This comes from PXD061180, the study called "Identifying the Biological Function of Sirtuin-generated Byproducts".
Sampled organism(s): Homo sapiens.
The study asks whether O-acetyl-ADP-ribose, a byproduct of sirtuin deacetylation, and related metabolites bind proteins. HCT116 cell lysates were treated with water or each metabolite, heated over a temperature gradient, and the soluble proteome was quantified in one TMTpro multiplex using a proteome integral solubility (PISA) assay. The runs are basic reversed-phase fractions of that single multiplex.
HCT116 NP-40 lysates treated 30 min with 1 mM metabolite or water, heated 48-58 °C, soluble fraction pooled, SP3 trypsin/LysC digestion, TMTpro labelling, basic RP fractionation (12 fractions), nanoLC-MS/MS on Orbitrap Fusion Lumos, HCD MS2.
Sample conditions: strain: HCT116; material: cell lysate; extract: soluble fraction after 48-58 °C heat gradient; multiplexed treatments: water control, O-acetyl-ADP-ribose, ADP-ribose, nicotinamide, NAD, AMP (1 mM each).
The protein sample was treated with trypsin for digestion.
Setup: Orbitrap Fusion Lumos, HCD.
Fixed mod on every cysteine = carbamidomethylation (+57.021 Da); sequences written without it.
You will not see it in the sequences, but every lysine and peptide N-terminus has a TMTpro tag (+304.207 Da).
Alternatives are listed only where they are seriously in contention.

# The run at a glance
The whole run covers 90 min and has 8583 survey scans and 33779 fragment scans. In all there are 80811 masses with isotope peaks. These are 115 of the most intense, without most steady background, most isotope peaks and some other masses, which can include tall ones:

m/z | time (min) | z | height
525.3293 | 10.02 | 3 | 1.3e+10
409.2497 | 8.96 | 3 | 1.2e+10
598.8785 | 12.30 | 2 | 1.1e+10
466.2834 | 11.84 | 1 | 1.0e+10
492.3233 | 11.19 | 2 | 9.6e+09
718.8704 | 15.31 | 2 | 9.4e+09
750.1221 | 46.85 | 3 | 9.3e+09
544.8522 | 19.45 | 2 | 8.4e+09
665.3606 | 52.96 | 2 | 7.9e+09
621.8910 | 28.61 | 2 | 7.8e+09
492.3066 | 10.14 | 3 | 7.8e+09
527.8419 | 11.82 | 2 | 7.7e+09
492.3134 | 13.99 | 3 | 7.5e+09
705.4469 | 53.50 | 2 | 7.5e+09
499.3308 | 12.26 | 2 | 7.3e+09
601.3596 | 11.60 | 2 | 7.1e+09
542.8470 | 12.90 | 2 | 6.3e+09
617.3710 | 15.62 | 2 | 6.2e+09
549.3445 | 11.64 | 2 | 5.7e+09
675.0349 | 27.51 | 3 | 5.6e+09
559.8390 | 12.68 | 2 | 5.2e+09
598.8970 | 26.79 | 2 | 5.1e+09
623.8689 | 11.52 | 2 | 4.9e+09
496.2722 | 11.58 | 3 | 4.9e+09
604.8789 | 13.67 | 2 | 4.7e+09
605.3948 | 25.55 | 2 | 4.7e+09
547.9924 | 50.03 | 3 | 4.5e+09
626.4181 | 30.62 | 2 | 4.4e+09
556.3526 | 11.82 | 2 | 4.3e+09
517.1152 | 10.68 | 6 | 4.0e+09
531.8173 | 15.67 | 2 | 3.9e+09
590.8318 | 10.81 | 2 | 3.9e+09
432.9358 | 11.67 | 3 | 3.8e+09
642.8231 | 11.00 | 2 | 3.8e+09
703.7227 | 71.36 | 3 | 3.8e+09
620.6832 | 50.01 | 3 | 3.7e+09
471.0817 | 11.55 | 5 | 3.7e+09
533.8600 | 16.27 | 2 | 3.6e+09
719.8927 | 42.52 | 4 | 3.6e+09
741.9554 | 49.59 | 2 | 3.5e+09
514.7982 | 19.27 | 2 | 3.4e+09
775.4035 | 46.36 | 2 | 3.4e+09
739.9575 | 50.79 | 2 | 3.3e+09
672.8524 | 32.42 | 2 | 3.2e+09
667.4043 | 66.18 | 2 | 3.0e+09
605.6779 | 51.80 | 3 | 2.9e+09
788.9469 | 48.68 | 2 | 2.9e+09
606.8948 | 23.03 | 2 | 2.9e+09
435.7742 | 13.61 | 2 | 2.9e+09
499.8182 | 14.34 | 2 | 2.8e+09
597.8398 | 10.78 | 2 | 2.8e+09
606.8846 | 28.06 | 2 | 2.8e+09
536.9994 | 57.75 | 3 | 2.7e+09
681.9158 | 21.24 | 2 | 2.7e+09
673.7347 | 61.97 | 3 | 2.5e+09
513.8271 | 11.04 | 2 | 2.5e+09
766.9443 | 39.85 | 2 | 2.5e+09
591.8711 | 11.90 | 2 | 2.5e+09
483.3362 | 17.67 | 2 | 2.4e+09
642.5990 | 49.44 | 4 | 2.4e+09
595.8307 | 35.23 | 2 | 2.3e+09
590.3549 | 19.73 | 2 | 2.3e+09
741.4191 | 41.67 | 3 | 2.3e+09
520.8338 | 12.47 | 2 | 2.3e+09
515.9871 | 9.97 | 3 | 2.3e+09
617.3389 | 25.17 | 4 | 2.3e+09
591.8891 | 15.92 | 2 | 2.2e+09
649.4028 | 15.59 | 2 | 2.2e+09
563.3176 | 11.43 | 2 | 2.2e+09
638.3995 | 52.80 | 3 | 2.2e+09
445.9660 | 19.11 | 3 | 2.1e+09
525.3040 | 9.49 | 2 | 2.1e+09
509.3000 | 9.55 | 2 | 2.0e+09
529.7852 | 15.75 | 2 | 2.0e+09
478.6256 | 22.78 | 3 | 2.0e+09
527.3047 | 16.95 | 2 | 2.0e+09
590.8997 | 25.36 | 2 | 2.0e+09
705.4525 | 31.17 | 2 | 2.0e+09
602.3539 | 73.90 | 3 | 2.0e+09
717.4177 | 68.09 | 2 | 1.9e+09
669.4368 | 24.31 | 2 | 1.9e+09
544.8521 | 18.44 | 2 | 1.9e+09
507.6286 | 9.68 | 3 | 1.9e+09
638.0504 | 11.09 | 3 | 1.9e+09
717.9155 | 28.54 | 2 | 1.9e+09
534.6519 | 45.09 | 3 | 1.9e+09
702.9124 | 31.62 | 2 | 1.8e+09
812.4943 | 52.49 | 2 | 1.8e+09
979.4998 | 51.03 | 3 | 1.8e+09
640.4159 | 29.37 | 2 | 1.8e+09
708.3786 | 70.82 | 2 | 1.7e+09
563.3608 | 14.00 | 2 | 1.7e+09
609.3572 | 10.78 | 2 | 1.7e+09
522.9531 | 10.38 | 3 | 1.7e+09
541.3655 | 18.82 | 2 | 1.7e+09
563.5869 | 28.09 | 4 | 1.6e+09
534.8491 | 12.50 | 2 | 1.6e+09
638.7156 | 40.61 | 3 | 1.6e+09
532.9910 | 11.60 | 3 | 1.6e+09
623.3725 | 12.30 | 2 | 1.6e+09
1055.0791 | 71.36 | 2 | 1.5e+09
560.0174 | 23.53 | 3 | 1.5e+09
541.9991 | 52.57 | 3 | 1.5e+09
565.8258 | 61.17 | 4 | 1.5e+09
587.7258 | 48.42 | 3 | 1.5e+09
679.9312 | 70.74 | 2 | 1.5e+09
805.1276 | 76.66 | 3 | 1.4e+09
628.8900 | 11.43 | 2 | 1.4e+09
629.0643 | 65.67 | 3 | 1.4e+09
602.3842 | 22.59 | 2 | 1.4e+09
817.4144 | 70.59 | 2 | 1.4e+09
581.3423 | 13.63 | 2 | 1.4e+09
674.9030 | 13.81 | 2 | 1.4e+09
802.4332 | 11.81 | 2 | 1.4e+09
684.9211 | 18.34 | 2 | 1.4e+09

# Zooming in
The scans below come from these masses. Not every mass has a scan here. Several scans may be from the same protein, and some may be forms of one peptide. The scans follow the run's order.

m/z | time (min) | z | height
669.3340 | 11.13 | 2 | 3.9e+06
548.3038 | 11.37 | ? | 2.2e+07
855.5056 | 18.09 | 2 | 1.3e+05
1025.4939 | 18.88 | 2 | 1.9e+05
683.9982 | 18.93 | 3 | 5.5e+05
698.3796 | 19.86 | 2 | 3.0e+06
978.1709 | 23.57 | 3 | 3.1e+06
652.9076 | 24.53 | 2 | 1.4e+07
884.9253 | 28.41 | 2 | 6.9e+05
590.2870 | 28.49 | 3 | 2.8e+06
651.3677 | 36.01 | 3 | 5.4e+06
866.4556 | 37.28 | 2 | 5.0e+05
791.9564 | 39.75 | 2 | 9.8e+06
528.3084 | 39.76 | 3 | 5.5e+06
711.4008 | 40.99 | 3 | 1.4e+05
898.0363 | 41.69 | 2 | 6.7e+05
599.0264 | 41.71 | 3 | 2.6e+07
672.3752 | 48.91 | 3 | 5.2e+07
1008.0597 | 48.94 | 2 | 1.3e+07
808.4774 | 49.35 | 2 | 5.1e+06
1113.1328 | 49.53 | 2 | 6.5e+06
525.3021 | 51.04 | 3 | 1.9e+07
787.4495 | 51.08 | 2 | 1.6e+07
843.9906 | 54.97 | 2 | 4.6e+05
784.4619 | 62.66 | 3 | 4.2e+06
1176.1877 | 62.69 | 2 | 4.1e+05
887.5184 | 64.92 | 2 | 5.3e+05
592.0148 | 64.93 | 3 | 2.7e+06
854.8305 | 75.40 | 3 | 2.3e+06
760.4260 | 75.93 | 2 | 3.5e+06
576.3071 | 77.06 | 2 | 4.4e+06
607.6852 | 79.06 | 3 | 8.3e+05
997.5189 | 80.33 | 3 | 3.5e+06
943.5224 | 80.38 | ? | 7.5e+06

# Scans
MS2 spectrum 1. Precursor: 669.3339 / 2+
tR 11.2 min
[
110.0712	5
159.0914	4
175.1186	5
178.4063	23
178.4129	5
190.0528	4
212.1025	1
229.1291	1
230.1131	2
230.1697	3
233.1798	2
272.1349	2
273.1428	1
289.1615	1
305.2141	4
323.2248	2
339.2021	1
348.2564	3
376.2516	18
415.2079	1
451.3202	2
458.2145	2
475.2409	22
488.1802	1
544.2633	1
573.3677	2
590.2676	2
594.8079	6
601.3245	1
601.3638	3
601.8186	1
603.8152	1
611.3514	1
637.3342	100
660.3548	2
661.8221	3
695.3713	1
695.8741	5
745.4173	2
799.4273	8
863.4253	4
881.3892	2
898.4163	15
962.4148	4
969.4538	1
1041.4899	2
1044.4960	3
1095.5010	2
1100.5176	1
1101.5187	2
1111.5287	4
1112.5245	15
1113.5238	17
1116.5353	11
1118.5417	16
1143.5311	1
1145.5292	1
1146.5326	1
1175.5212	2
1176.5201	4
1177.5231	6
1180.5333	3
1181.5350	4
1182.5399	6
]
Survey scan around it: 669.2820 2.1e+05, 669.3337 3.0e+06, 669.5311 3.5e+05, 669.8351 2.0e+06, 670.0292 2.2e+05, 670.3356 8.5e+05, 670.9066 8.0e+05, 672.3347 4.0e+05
Shortlist: {"APQM(+15.99)DWNR": "very high"}
From: Na(+)/H(+) exchange regulatory cofactor NHE-RF2 (NHERF2, Q15599)
Peak labels:
159.09,imm. W
175.12,y1
272.13,y2-NH3
289.16,y2
305.21,cleaved tag
348.26,a1
376.25,b1
458.21,y3-NH3
475.24,y3
573.37,a3
590.27,y4
601.36,b3
637.33,parent-CH4SO++
799.43,b5-CH4SO
863.43,b5
898.42,y7-CH4SO
962.41,y7
1145.53,b7-H2O
1146.53,b7-H2O M+1

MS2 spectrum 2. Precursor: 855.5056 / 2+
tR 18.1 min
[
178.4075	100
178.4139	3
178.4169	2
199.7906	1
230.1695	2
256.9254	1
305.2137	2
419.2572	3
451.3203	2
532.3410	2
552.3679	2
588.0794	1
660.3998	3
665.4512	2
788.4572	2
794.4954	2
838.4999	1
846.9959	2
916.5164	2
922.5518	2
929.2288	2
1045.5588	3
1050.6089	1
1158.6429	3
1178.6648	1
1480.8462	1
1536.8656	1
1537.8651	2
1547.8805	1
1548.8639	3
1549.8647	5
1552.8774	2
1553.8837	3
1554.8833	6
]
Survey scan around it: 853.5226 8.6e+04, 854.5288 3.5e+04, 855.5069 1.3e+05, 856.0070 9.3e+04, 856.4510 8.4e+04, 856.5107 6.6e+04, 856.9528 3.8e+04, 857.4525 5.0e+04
Shortlist: {"NLQQQEITK": "very high"}
From: Isoform 3 of Kinesin-like protein KIF1B (KIF1B, O60333-3)
Peak labels:
305.21,cleaved tag
419.26,b1
451.32,y1
532.34,b2
552.37,y2
660.40,b3
665.45,y3
788.46,b4
794.50,y4
847.00,parent-NH3++
916.52,b5
922.55,y5
1045.56,b6
1050.61,y6
1158.64,b7
1178.66,y7

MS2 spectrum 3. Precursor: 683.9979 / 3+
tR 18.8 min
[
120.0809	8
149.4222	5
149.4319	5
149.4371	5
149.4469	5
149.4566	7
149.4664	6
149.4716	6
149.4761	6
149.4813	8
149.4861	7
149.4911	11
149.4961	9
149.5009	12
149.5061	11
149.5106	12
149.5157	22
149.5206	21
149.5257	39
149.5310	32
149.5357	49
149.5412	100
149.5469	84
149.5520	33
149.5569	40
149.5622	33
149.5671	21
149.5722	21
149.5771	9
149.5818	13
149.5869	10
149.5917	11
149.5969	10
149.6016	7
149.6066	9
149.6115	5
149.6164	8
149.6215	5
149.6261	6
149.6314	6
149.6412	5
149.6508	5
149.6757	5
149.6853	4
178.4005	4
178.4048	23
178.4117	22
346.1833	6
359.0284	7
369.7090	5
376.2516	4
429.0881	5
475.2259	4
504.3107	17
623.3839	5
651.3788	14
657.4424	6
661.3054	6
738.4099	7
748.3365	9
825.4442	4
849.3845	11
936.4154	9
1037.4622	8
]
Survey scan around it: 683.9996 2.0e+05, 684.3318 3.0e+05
Shortlist: {"AAGFSSSTTSTSWEGNR": "high"}
From: ATP-dependent RNA helicase DHX29 (DHX29, Q7Z478)
Peak labels:
120.08,imm. F
346.18,y3
376.25,b1
475.23,y4
504.31,b3
623.38,a4
651.38,b4
661.31,y5
738.41,b5
748.34,y6
825.44,b6
849.38,y7
936.42,y8
1037.46,y9

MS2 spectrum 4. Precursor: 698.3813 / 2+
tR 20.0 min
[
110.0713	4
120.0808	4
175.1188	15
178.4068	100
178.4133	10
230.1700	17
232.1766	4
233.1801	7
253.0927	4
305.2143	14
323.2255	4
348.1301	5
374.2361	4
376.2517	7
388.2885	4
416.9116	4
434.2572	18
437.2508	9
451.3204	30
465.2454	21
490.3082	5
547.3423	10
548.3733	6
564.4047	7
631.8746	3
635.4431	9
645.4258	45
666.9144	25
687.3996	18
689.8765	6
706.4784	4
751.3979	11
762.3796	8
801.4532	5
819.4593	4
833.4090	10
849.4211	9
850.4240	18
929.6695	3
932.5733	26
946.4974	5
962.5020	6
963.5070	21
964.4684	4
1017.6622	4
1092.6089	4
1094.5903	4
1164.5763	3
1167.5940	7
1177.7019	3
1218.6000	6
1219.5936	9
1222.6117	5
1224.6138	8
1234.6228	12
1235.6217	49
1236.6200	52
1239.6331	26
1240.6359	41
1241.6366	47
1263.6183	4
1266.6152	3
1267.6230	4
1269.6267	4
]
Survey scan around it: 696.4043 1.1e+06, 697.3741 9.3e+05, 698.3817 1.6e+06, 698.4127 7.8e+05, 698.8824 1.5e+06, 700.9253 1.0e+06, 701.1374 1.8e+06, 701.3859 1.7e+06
Shortlist: {"ELPSSFQQR": "high"}
From: Protein DGCR6L (DGCR6L, Q9BY27) (or a close relative)
Peak labels:
120.08,imm. F
175.12,y1
305.21,cleaved tag
434.26,b1
547.34,b2
849.42,y7
962.50,y8

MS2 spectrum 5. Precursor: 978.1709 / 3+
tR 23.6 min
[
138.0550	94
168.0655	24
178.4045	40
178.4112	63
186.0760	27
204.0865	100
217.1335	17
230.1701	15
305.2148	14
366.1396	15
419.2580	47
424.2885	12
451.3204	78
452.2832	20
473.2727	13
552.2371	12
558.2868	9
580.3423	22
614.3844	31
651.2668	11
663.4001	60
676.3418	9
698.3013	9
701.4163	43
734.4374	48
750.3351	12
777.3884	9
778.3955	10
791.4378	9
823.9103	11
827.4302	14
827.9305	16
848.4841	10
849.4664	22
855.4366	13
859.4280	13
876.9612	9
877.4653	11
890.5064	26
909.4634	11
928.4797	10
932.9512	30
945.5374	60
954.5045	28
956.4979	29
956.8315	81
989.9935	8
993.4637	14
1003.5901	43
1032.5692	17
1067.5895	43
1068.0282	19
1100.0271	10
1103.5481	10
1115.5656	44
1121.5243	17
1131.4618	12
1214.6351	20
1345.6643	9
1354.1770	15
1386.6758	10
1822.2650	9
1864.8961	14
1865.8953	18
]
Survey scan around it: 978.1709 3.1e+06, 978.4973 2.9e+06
Shortlist: {"FQM(+15.99)QVLPQCGHAVHEDAPDK picked at isotope +1": "high"}
From: Protein phosphatase methylesterase 1 (PPME1, Q9Y570)
Peak labels:
305.21,cleaved tag
424.29,a1
451.32,y1
452.28,b1
558.29,y7++
580.34,b2
651.27,int PQCGHA
663.40,y3
734.44,y4
791.44,b4-CH4SO
823.91,b11++
849.47,y5
855.44,b4
859.43,b12++
890.51,b5-CH4SO
932.95,y14++
954.50,b5
956.50,parent-CH4SO+++
956.83,parent-CH4SO+++ M+1
1003.59,b6-CH4SO
1067.59,b6
1115.57,y7
1214.64,y8
1864.90,y14
1865.90,y14 M+1

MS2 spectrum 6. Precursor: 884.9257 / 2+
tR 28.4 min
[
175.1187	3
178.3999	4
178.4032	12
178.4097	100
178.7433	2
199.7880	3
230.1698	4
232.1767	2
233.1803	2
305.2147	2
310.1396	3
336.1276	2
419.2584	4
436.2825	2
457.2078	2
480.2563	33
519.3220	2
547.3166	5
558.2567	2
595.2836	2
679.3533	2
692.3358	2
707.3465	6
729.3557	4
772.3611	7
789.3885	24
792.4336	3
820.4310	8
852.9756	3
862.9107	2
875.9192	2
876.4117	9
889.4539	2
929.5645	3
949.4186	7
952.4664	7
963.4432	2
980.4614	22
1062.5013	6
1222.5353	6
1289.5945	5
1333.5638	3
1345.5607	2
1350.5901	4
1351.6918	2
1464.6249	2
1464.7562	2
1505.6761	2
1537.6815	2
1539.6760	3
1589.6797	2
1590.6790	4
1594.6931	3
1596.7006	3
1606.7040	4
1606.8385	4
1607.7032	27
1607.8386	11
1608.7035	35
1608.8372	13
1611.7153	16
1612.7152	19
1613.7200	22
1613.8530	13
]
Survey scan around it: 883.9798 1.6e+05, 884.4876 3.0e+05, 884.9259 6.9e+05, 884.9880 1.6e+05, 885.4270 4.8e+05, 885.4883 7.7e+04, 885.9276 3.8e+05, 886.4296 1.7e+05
Shortlist: {"NQCLCPPDFTGR": "very high"}
From: Latent-transforming growth factor beta-binding protein 3 (LTBP3, Q9NS15)
Peak labels:
175.12,y1
305.21,cleaved tag
310.14,int PPD
419.26,b1
457.21,int PPDF
480.26,y4
519.32,a2
547.32,b2
558.26,int PPDFT
595.28,y5
679.35,a3
692.34,y6
707.35,b3
772.36,y7-NH3
789.39,y7
792.43,a4
820.43,b4
875.92,parent-H2O++
876.41,parent-NH3++
949.42,y8
952.47,a5
963.44,b5-NH3
980.46,b5
1062.50,y9
1222.54,y10
1289.59,b8
1333.56,y11-NH3
1350.59,y11

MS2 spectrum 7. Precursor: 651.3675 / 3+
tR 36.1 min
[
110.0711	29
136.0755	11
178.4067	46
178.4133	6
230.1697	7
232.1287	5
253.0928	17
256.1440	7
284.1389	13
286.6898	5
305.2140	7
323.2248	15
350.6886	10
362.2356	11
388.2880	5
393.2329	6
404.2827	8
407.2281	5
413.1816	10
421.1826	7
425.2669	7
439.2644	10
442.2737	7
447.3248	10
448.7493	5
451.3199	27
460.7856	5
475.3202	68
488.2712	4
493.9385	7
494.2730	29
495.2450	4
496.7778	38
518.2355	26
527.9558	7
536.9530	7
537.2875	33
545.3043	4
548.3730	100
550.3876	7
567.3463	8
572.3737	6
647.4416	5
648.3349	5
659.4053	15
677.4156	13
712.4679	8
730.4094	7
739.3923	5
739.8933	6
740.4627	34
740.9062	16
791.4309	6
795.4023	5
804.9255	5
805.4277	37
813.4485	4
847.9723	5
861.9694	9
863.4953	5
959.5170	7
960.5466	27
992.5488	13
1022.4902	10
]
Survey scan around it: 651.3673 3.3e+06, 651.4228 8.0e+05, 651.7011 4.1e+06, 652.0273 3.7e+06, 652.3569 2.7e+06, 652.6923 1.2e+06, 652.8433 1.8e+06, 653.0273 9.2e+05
Shortlist: {"GLPPAHDPWEPK": "very high"}
From: Na(+)/H(+) exchange regulatory cofactor NHE-RF2 (NHERF2, Q15599)
Peak labels:
110.07,imm. H
253.09,int HD
256.14,int PW-CO
284.14,int PW
305.21,cleaved tag
362.24,b1
413.18,int PWE
421.18,int PAHD
439.26,b6++
447.32,a2
451.32,y1
475.32,b2
496.78,b7++
518.24,int PPAHD
545.30,b8++
548.37,y2
572.37,b3
659.41,y3-H2O
677.42,y3
712.47,a5
739.39,y10++
739.89,y10++ M+1
740.46,b5
863.50,y4
960.55,y5
992.55,b7

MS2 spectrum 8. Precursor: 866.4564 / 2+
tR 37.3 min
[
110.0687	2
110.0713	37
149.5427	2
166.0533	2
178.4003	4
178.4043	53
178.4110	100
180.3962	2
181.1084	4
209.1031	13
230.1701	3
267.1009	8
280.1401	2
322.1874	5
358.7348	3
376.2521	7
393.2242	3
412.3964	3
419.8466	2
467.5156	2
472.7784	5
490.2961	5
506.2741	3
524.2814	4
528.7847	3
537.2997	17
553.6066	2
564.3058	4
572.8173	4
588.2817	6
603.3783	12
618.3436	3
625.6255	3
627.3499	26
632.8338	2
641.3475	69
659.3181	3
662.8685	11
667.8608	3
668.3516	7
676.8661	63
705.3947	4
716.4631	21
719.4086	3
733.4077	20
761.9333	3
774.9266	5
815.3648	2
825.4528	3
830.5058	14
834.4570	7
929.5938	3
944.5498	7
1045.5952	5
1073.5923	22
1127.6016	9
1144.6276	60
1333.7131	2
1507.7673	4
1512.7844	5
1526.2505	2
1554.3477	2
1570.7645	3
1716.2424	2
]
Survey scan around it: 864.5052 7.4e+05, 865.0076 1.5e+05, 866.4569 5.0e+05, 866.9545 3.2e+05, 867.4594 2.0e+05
Shortlist: {"ANLLNNEAHAITM(+15.99)": "very high"}
From: ATP-dependent DNA helicase Q1 (RECQL, P46063)
Peak labels:
110.07,imm. H
166.05,y1
181.11,int AH-CO
209.10,int AH
267.10,y2
280.14,int AHA
322.19,int HAI
376.25,b1
393.22,int AHAI
490.30,b2
524.28,y5-CH4SO
588.28,y5
603.38,b3
632.83,b9-NH3++
641.35,b9++
659.32,y6
667.86,b10-H2O++
668.35,b10-NH3++
676.87,b10++
716.46,b4
733.41,b11++
774.93,b12-H2O++
830.51,b5
834.46,parent-CH4SO++
944.55,b6
1045.60,a7
1073.59,b7
1127.60,b8-NH3
1144.63,b8

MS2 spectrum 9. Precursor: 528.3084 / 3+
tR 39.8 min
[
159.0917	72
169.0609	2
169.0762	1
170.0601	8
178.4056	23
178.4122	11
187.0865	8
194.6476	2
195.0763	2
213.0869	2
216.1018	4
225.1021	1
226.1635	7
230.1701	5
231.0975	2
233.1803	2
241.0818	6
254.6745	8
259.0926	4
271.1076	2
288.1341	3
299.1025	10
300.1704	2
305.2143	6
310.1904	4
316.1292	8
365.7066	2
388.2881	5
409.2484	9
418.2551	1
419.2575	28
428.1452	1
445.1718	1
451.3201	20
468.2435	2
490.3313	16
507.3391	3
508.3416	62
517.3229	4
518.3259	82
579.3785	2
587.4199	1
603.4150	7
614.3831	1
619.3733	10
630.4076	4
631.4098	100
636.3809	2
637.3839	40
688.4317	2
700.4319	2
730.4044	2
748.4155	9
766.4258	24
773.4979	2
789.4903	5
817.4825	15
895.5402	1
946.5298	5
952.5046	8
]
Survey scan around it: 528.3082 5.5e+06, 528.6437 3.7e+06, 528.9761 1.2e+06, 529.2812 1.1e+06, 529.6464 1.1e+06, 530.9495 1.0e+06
Shortlist: {"NVLWEEGK": "very high"}
From: Symplekin (SYMPK, Q92797)
Peak labels:
159.09,imm. W
226.16,y1++
231.10,int EE-CO
241.08,int EE-H2O
254.67,y2++
259.09,int EE
288.13,int WE-CO
300.17,int LW
305.21,cleaved tag
310.19,y3-H2O++
316.13,int WE
419.26,b1
445.17,int WEE
451.32,y1
468.24,y5-NH3++
490.33,a2
508.34,y2
518.33,b2
603.42,a3
614.38,b3-NH3
619.37,y3-H2O
631.41,b3
637.38,y3
748.42,y4-H2O
766.43,y4
789.49,a4
817.48,b4
946.53,b5
952.50,y5

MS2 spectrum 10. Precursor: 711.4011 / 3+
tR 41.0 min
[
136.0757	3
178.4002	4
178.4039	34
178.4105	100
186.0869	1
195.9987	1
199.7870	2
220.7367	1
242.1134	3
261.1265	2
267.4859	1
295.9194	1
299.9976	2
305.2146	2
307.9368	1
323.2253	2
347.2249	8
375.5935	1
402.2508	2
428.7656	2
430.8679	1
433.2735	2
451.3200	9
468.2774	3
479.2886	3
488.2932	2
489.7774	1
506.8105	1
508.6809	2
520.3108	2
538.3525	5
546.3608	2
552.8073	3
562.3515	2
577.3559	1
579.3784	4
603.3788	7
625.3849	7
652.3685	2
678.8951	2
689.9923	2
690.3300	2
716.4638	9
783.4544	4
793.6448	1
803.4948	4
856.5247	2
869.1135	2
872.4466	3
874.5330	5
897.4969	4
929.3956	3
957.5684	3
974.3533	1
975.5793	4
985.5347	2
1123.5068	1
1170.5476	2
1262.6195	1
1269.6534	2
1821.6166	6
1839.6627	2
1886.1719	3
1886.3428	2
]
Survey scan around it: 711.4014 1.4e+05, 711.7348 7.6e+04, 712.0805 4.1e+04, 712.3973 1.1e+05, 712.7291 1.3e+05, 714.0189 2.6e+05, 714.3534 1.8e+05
Shortlist: {"QLGISATM(+15.99)LNASSSK": "very high"}
From: ATP-dependent DNA helicase Q1 (RECQL, P46063)
Peak labels:
305.21,cleaved tag
433.27,b1
451.32,y1
538.35,y2
546.36,b2
603.38,b3
625.38,y3
716.46,b4
783.45,y5
803.49,b5
856.52,b6-H2O
874.53,b6
897.50,y6
957.57,b7-H2O
975.58,b7

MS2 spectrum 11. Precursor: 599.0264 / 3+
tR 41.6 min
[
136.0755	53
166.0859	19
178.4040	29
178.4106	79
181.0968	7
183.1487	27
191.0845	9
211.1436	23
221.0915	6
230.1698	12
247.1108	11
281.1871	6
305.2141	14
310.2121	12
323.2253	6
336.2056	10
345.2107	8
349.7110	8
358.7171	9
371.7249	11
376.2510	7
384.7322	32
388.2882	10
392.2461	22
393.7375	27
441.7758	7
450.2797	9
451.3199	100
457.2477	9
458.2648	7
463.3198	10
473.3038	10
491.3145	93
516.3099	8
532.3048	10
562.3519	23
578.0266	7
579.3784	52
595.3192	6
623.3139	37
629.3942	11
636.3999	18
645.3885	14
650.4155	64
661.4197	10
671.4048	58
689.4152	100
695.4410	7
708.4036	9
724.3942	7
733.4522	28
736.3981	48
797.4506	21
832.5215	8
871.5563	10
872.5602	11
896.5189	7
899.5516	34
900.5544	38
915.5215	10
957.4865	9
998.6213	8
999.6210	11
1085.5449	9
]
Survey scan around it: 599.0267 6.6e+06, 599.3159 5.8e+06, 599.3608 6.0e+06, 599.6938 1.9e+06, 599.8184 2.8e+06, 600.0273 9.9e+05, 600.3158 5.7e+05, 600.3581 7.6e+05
Shortlist: {"SVPTPLVM(+15.99)AQK": "very high"}
From: Proline and serine-rich protein 2 (PROSER2, Q86WR7)
Peak labels:
183.15,int PL-CO
211.14,int PL
247.11,int VM(+15.99)
305.21,cleaved tag
310.21,int PLV
392.25,b1
451.32,y1
457.25,int PLVM(+15.99)
463.32,a2
473.30,b2-H2O
491.31,b2
562.35,y2-NH3
579.38,y2
650.42,y3
661.42,a4
671.40,b4-H2O
689.42,b4
733.45,y4-CH4SO
797.45,y4
832.52,y5-CH4SO
871.56,a6
896.52,y5
899.55,b6
900.55,b6 M+1
998.62,b7

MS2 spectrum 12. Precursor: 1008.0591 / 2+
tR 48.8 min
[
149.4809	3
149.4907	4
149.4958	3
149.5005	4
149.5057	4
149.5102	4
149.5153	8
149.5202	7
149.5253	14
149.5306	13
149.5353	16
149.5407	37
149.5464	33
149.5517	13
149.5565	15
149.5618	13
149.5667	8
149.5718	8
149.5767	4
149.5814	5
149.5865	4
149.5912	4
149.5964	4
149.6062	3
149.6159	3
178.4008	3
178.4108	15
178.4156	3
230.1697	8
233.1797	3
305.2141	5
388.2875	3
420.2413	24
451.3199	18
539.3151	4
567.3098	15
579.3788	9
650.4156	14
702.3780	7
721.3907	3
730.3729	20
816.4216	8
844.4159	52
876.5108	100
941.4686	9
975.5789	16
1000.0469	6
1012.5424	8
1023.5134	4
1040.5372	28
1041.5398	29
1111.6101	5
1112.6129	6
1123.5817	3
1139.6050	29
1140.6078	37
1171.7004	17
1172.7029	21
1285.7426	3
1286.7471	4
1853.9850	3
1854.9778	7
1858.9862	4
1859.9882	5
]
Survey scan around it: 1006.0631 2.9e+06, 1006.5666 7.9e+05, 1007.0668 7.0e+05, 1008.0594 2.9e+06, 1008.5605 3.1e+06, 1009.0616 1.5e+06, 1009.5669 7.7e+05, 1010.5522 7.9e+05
Shortlist: {"DFYNPVVPEAQK": "very high"}
From: Claudin-3 (CLDN3, O15551)
Peak labels:
305.21,cleaved tag
420.24,b1
451.32,y1
539.32,a2
567.31,b2
579.38,y2
650.42,y3
702.38,a3
730.37,b3
816.42,a4
844.42,b4
876.51,y5
941.47,b5
975.58,y6
1012.54,a6
1023.51,b6-NH3
1040.54,b6
1041.54,b6 M+1
1111.61,a7
1112.61,a7 M+1
1139.61,b7
1140.61,b7 M+1
1171.70,y8
1172.70,y8 M+1
1285.74,y9
1286.75,y9 M+1

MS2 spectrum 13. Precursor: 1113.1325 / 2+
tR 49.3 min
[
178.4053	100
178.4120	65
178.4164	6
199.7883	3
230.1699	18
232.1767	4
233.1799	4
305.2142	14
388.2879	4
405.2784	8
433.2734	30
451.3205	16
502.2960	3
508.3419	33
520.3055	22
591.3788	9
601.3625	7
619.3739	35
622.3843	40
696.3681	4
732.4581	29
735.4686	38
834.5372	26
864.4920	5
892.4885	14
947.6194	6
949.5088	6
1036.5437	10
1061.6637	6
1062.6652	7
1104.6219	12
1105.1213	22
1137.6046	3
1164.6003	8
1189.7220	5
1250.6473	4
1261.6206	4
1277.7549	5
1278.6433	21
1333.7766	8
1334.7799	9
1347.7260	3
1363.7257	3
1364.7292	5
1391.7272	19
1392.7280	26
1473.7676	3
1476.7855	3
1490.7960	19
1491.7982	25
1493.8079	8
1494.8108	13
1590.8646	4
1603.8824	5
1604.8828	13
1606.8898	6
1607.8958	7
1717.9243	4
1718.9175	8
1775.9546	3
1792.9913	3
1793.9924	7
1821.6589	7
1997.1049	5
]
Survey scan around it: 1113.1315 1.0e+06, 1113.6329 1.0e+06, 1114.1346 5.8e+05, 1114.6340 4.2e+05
Shortlist: {"QSVLCGSQNIVLNGK": "very high"}
From: Dynactin subunit 5 (DCTN5, Q9BTE1)
Peak labels:
305.21,cleaved tag
405.28,a1
433.27,b1
451.32,y1
502.30,b2-H2O
508.34,y2
520.31,b2
591.38,a3
601.36,b3-H2O
619.37,b3
622.38,y3
732.46,b4
735.47,y4
834.54,y5
864.49,a5
892.49,b5
947.62,y6
949.51,b6
1036.54,b7
1061.66,y7
1062.67,y7 M+1
1104.62,parent-NH3++
1105.12,parent-NH3++ M+1
1164.60,b8
1189.72,y8
1250.65,a9
1261.62,b9-NH3
1278.64,b9
1333.78,y10
1334.78,y10 M+1
1363.73,a10
1364.73,a10 M+1
1391.73,b10
1392.73,b10 M+1
1473.77,b11-NH3
1476.79,y11-NH3
1490.80,b11
1491.80,b11 M+1
1493.81,y11
1494.81,y11 M+1
1603.88,b12
1606.89,y12
1607.90,y12 M+1
1717.92,b13
1775.95,y14-NH3
1792.99,y14

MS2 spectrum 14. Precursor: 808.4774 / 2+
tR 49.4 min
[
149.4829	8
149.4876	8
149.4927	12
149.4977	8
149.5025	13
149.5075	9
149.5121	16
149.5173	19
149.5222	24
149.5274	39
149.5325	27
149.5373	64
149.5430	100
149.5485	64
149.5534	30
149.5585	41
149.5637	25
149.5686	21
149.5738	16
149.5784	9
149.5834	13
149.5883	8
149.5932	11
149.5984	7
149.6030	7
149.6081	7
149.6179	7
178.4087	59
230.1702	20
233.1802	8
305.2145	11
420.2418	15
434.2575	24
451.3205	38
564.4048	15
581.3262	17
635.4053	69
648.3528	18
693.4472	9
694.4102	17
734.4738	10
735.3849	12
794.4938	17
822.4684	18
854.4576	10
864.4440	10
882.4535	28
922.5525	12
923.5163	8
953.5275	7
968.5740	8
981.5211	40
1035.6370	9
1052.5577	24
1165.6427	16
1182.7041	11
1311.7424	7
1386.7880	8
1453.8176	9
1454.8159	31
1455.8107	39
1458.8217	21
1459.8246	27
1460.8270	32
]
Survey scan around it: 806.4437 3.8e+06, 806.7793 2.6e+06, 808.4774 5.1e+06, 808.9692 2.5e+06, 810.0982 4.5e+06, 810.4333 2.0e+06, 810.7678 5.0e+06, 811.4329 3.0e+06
Shortlist: {"EFLQTEIK": "high"}
From: DNA (cytosine-5)-methyltransferase 1 (DNMT1, P26358)
Peak labels:
305.21,cleaved tag
434.26,b1
451.32,y1
564.40,y2
581.33,b2
693.45,y3
694.41,b3
794.49,y4
822.47,b4
922.55,y5
923.52,b5
1035.64,y6
1052.56,b6
1165.64,b7
1182.70,y7

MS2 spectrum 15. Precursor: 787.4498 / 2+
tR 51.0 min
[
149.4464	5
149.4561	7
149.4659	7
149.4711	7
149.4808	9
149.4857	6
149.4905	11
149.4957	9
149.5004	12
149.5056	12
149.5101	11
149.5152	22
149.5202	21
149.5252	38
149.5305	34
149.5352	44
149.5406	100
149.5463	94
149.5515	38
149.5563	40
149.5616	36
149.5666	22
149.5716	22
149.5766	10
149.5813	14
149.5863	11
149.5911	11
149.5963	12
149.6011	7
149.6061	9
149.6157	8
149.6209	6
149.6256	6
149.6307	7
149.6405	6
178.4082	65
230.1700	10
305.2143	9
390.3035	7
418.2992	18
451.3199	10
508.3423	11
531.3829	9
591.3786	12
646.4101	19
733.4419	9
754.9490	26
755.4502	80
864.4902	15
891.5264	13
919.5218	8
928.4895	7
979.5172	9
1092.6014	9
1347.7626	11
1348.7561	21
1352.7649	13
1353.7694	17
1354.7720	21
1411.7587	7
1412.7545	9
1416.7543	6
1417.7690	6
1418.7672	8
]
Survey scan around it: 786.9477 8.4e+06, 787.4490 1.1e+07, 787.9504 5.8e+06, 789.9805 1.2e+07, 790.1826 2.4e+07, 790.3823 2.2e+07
Shortlist: {"LIDSWM(+15.99)GK": "high"}
From: ATP-dependent DNA helicase Q1 (RECQL, P46063)
Peak labels:
305.21,cleaved tag
390.30,a1
418.30,b1
451.32,y1
508.34,y2
531.38,b2
591.38,y3-CH4SO
646.41,b3
733.44,b4
755.45,parent-CH4SO++
864.49,y5-CH4SO
891.53,a5
919.52,b5
928.49,y5
979.52,y6-CH4SO
1092.60,y7-CH4SO

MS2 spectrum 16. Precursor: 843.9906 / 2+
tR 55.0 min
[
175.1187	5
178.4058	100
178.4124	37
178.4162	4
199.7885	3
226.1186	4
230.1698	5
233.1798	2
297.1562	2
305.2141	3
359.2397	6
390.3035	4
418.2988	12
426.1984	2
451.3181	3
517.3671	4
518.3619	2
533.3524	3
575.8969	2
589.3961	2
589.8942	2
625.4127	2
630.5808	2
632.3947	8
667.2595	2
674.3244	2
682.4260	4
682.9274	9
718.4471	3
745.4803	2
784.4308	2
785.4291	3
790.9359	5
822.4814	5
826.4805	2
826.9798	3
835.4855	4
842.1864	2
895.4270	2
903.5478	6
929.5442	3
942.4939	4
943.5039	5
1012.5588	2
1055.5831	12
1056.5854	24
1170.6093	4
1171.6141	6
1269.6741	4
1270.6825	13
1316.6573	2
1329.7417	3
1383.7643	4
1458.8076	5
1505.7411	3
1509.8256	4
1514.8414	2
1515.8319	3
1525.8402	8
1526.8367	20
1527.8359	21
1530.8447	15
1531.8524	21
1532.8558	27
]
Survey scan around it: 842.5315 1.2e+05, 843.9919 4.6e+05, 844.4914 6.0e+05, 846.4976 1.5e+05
Shortlist: {"LVDLGTPQAEIAR": "very high"}
From: Symplekin (SYMPK, Q92797)
Peak labels:
175.12,y1
305.21,cleaved tag
359.24,y3
390.30,a1
418.30,b1
517.37,b2
632.39,b3
745.48,b4
784.43,y7
903.55,b6
942.49,y9
1055.58,y10
1170.61,y11
1269.67,y12

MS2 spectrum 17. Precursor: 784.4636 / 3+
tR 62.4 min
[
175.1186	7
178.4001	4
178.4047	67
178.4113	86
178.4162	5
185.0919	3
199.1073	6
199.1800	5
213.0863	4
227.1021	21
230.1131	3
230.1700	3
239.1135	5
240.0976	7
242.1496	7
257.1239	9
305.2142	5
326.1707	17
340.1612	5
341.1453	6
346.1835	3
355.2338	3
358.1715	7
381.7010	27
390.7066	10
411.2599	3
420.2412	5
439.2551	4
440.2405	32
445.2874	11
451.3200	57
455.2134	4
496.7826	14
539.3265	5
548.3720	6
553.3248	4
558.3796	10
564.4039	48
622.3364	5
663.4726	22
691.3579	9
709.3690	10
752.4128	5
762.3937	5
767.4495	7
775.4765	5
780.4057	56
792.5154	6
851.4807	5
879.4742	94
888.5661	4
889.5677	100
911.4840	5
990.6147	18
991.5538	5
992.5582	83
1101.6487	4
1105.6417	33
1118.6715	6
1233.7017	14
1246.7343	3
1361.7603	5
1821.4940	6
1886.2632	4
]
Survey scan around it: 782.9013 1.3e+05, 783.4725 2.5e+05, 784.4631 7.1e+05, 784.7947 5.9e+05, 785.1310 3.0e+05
Shortlist: {"DTTSAVLIQQTPEVIK": "very high"}
From: Serine/threonine-protein phosphatase 2A regulatory subunit B'' subunit alpha (PPP2R3A, Q06190)
Peak labels:
199.11,int TP
227.10,int PE
230.11,int QT
242.15,int IQ
257.12,int QQ
305.21,cleaved tag
326.17,int PEV
340.16,int QQT-H2O
355.23,int LIQ
358.17,int QQT
420.24,b1
439.26,int PEVI
445.29,y5++
451.32,y1
564.40,y2
622.34,b3
663.47,y3
691.36,b4-H2O
709.37,b4
752.41,a5
762.39,b5-H2O
780.41,b5
792.52,y4
851.48,a6
879.47,b6
889.57,y5
990.61,y6
992.56,b7
1101.65,y7-NH3
1105.64,b8
1118.67,y7
1233.70,b9
1246.73,y8
1361.76,b10

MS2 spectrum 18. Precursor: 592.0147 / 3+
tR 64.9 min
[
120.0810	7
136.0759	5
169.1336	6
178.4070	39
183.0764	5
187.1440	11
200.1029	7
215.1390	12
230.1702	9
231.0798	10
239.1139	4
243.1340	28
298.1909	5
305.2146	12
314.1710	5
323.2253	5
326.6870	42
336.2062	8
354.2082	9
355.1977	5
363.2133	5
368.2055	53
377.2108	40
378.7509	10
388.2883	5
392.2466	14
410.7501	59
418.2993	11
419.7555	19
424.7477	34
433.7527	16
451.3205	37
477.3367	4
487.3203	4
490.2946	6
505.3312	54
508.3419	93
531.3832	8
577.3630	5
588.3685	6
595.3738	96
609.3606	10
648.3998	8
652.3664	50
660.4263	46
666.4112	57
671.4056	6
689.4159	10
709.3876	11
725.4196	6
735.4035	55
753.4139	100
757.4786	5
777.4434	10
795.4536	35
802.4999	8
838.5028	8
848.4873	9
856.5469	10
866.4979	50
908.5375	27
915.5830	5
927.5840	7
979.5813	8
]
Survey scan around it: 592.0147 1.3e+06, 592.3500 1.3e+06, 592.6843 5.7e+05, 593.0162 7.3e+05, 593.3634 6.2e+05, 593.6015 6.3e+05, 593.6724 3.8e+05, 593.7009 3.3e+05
Shortlist: {"SIM(+15.99)TILEASGK": "very high"}
From: Symplekin (SYMPK, Q92797)
Peak labels:
187.14,int TI-CO
215.14,int TI
243.13,int LE
298.19,y3++
305.21,cleaved tag
314.17,int LEA
392.25,b1
451.32,y1
477.34,a2
487.32,b2-H2O
505.33,b2
508.34,y2
577.36,y3-H2O
588.37,b3-CH4SO
595.37,y3
648.40,y4-H2O
652.37,b3
666.41,y4
689.42,b4-CH4SO
725.42,a4
735.40,b4-H2O
753.41,b4
777.44,y5-H2O
795.45,y5
802.50,b5-CH4SO
838.50,a5
848.49,b5-H2O
866.50,b5
908.54,y6
915.58,b6-CH4SO
979.58,b6

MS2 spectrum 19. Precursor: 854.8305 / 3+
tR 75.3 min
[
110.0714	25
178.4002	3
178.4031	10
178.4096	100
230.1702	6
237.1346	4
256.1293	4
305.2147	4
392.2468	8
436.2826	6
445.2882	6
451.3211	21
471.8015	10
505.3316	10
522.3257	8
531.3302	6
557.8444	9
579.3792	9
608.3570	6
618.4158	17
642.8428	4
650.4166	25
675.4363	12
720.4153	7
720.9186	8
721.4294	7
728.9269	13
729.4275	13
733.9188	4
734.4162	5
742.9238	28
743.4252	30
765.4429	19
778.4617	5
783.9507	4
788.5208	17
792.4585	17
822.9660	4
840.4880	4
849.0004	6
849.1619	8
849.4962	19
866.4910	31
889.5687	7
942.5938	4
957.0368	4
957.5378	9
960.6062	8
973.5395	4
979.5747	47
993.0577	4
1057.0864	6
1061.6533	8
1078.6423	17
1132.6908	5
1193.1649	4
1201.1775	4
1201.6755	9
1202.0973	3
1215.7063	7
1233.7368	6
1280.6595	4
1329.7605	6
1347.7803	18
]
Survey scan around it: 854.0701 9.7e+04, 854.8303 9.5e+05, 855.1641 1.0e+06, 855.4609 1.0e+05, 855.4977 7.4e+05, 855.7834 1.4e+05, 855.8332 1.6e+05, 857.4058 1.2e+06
Shortlist: {"SLIGLTATATNHVLTDAQK": "very high"}
From: ATP-dependent DNA helicase Q1 (RECQL, P46063)
Peak labels:
110.07,imm. H
237.13,int HV
305.21,cleaved tag
392.25,b1
451.32,y1
505.33,b2
579.38,y2
608.36,y8++
618.42,b3
650.42,y3
675.44,b4
733.92,b12-H2O++
734.42,b12-NH3++
742.92,b12++
743.43,b12++ M+1
765.44,y4
783.95,b13-NH3++
788.52,b5
792.46,b13++
840.49,b14-NH3++
849.00,b14++
849.16,parent-NH3+++
849.50,parent-NH3+++ M+1
866.49,y5
889.57,b6
942.59,b7-H2O
957.04,b16++
960.61,b7
979.57,y6
1061.65,b8
1078.64,y7
1132.69,b9
1215.71,y8
1233.74,b10
1347.78,b11

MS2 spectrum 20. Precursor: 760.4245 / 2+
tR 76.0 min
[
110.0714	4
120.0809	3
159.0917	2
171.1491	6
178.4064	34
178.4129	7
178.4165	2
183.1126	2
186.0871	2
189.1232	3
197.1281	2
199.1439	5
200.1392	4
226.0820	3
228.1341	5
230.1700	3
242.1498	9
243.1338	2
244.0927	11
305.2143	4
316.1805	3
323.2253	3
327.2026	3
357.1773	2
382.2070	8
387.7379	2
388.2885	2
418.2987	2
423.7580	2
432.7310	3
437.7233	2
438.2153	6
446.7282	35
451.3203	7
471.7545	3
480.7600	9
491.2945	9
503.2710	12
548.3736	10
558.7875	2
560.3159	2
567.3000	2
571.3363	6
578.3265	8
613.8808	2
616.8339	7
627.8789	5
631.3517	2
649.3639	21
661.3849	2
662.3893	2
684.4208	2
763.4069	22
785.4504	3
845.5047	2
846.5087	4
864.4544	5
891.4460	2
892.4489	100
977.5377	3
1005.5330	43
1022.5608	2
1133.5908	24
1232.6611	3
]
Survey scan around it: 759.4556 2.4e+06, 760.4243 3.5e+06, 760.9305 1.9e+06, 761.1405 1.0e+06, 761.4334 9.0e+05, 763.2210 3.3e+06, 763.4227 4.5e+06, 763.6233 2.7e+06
Shortlist: {"WSANEIQVVVA": "very high"}
From: ATP-dependent DNA helicase Q1 (RECQL, P46063)
Peak labels:
159.09,imm. W
171.15,int VV-CO
186.09,int AN
189.12,y2
199.14,int VV
200.14,int QV-CO
226.08,int NE-H2O
228.13,int QV
242.15,int IQ
243.13,int EI
244.09,int NE
305.21,cleaved tag
327.20,int QVV
357.18,int NEI
491.29,b1
560.32,b2-H2O
578.33,b2
631.35,b3-H2O
649.36,b3
763.41,b4
864.45,a5
892.45,b5
977.54,a6
1005.53,b6
1133.59,b7
1232.66,b8

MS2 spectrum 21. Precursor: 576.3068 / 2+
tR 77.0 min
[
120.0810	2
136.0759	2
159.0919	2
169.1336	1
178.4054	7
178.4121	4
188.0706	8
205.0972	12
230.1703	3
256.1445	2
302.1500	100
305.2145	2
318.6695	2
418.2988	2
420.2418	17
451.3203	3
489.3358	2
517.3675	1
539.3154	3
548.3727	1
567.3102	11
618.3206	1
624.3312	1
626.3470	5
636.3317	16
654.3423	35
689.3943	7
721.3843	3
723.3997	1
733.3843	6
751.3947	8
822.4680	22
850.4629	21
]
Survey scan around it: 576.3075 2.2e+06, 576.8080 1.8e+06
Shortlist: {"DFSPVPW": "very high"}
From: Protein phosphatase methylesterase 1 (PPME1, Q9Y570)
Peak labels:
120.08,imm. F
159.09,imm. W
205.10,y1
302.15,y2
305.21,cleaved tag
420.24,b1
539.32,a2
567.31,b2
626.35,a3
636.33,b3-H2O
654.34,b3
723.40,a4
733.38,b4-H2O
751.39,b4
822.47,a5
850.46,b5

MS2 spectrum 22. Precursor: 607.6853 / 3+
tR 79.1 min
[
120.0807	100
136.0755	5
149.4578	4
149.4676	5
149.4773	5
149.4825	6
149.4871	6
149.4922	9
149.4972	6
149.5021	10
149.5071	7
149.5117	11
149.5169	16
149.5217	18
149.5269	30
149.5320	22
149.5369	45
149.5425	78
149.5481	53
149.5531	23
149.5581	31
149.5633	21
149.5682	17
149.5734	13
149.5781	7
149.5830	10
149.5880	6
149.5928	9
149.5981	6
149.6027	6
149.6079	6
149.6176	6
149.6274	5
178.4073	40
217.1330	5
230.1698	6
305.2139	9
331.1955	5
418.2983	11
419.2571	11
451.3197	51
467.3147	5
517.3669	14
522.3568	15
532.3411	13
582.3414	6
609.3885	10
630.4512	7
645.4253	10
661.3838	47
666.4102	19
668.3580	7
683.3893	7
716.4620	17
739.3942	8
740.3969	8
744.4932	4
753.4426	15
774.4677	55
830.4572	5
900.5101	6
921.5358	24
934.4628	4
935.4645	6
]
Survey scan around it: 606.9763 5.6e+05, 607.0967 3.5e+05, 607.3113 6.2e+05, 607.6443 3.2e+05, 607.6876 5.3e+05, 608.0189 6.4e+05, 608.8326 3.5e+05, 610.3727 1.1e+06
Shortlist: {"NIELFFSGSAK": "very high"}
From: DNA (cytosine-5)-methyltransferase 1 (DNMT1, P26358)
Peak labels:
120.08,imm. F
305.21,cleaved tag
419.26,b1
451.32,y1
522.36,y2
532.34,b2
609.39,y3
661.38,b3
666.41,y4
753.44,y5
774.47,b4
900.51,y6
921.54,b5

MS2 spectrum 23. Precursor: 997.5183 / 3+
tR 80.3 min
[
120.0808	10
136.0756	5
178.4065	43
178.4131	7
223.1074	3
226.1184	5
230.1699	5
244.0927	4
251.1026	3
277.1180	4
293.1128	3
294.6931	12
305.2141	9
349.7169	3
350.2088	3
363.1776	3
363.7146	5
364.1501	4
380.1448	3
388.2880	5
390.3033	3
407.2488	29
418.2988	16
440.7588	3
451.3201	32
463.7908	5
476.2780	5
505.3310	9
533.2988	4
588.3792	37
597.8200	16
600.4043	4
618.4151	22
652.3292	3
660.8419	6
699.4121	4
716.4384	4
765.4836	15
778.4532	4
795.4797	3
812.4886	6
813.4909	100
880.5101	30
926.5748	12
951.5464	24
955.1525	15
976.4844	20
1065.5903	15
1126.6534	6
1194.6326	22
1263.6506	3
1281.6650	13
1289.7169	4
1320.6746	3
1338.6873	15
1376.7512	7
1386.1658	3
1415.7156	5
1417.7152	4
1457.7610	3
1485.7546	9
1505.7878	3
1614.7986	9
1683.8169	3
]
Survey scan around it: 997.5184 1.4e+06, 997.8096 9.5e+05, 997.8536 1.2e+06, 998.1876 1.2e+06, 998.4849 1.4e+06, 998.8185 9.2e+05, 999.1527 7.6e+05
Shortlist: {"LSIFDANESGFESYEALPQHK": "very high"}
From: DNA (cytosine-5)-methyltransferase 1 (DNMT1, P26358)
Peak labels:
120.08,imm. F
136.08,imm. Y
223.11,int SY-CO
226.12,int PQ
244.09,int NE
251.10,int SY
277.12,int FE
293.11,int YE
294.69,y2++
305.21,cleaved tag
350.21,y3-NH3++
363.18,int PQH
364.15,int FES
380.14,int ESY
390.30,a1
407.25,y4++
418.30,b1
451.32,y1
463.79,y5++
505.33,b2
588.38,y2
600.40,b3-H2O
618.42,b3
699.41,y3-NH3
716.44,y3
765.48,b4
795.48,y4-H2O
813.49,y4
880.51,b5
926.57,y5
951.55,b6
1065.59,b7
1126.65,y7
1194.63,b8
1263.65,b9-H2O
1281.67,b9
1289.72,y8
1320.67,b10-H2O
1338.69,b10
1376.75,y9
1457.76,a11
1485.75,b11
1505.79,y10
1614.80,b12
1683.82,b13-H2O

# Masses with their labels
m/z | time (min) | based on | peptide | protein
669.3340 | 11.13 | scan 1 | APQM(+15.99)DWNR | NHERF2
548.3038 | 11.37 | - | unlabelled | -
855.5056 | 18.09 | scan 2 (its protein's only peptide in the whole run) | NLQQQEITK | KIF1B (rests on one peptide)
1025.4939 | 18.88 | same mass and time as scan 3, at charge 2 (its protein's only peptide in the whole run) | AAGFSSSTTSTSWEGNR | DHX29 (rests on one peptide)
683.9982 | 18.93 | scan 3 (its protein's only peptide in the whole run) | AAGFSSSTTSTSWEGNR | DHX29 (rests on one peptide)
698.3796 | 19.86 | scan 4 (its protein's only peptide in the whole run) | ELPSSFQQR | DGCR6L (or a close relative) (rests on one peptide)
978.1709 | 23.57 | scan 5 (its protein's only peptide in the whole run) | FQM(+15.99)QVLPQCGHAVHEDAPDK picked at isotope +1 | PPME1 (rests on one peptide)
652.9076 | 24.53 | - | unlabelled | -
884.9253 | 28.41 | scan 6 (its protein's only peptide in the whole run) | NQCLCPPDFTGR | LTBP3 (rests on one peptide)
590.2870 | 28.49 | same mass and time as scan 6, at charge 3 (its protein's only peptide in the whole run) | NQCLCPPDFTGR | LTBP3 (rests on one peptide)
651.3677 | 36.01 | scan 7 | GLPPAHDPWEPK | NHERF2
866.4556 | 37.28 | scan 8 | ANLLNNEAHAITM(+15.99) | RECQL
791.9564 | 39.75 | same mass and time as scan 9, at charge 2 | NVLWEEGK | SYMPK
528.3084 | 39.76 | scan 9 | NVLWEEGK | SYMPK
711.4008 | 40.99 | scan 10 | QLGISATM(+15.99)LNASSSK | RECQL
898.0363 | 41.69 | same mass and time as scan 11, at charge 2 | SVPTPLVM(+15.99)AQK | PROSER2
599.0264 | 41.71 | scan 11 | SVPTPLVM(+15.99)AQK | PROSER2
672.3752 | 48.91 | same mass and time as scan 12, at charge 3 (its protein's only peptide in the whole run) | DFYNPVVPEAQK | CLDN3 (rests on one peptide)
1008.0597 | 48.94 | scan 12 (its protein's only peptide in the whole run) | DFYNPVVPEAQK | CLDN3 (rests on one peptide)
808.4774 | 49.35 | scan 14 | EFLQTEIK | DNMT1
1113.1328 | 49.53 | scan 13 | QSVLCGSQNIVLNGK | DCTN5
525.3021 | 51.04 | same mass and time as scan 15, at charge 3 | LIDSWM(+15.99)GK | RECQL
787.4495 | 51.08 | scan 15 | LIDSWM(+15.99)GK | RECQL
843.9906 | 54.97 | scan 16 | LVDLGTPQAEIAR | SYMPK
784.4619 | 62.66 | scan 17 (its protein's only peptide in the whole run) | DTTSAVLIQQTPEVIK | PPP2R3A (rests on one peptide)
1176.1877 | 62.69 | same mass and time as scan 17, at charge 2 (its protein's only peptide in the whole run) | DTTSAVLIQQTPEVIK | PPP2R3A (rests on one peptide)
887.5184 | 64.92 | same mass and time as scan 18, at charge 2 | SIM(+15.99)TILEASGK | SYMPK
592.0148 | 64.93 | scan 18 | SIM(+15.99)TILEASGK | SYMPK
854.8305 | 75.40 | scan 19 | SLIGLTATATNHVLTDAQK | RECQL
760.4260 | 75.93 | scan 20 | WSANEIQVVVA | RECQL
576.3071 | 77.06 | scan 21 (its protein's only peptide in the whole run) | DFSPVPW | PPME1 (rests on one peptide)
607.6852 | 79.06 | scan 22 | NIELFFSGSAK | DNMT1
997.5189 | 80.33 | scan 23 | LSIFDANESGFESYEALPQHK | DNMT1
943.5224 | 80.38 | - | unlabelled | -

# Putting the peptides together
- Scans 1 and 7: 2 peptides of Na(+)/H(+) exchange regulatory cofactor NHE-RF2 (NHERF2, Q15599). These scans cover residues 111-122 and 322-329 of its 337 residues.
- Scans 5 and 21: 2 peptides of Protein phosphatase methylesterase 1 (PPME1, Q9Y570). These scans cover residues 40-46 and 339-358 of its 386 residues.
- Scans 8, 10, 15, 19 and 20: 5 peptides of ATP-dependent DNA helicase Q1 (RECQL, P46063). These scans cover residues 153-167, 249-267, 360-370, 515-522 and 576-588 of its 649 residues.
- Scans 9, 16 and 18: 3 peptides of Symplekin (SYMPK, Q92797). These scans cover residues 226-233, 325-337 and 1093-1103 of its 1274 residues.
- Scans 14, 22 and 23: 3 peptides of DNA (cytosine-5)-methyltransferase 1 (DNMT1, P26358). These scans cover residues 51-58, 386-406 and 430-440 of its 1616 residues.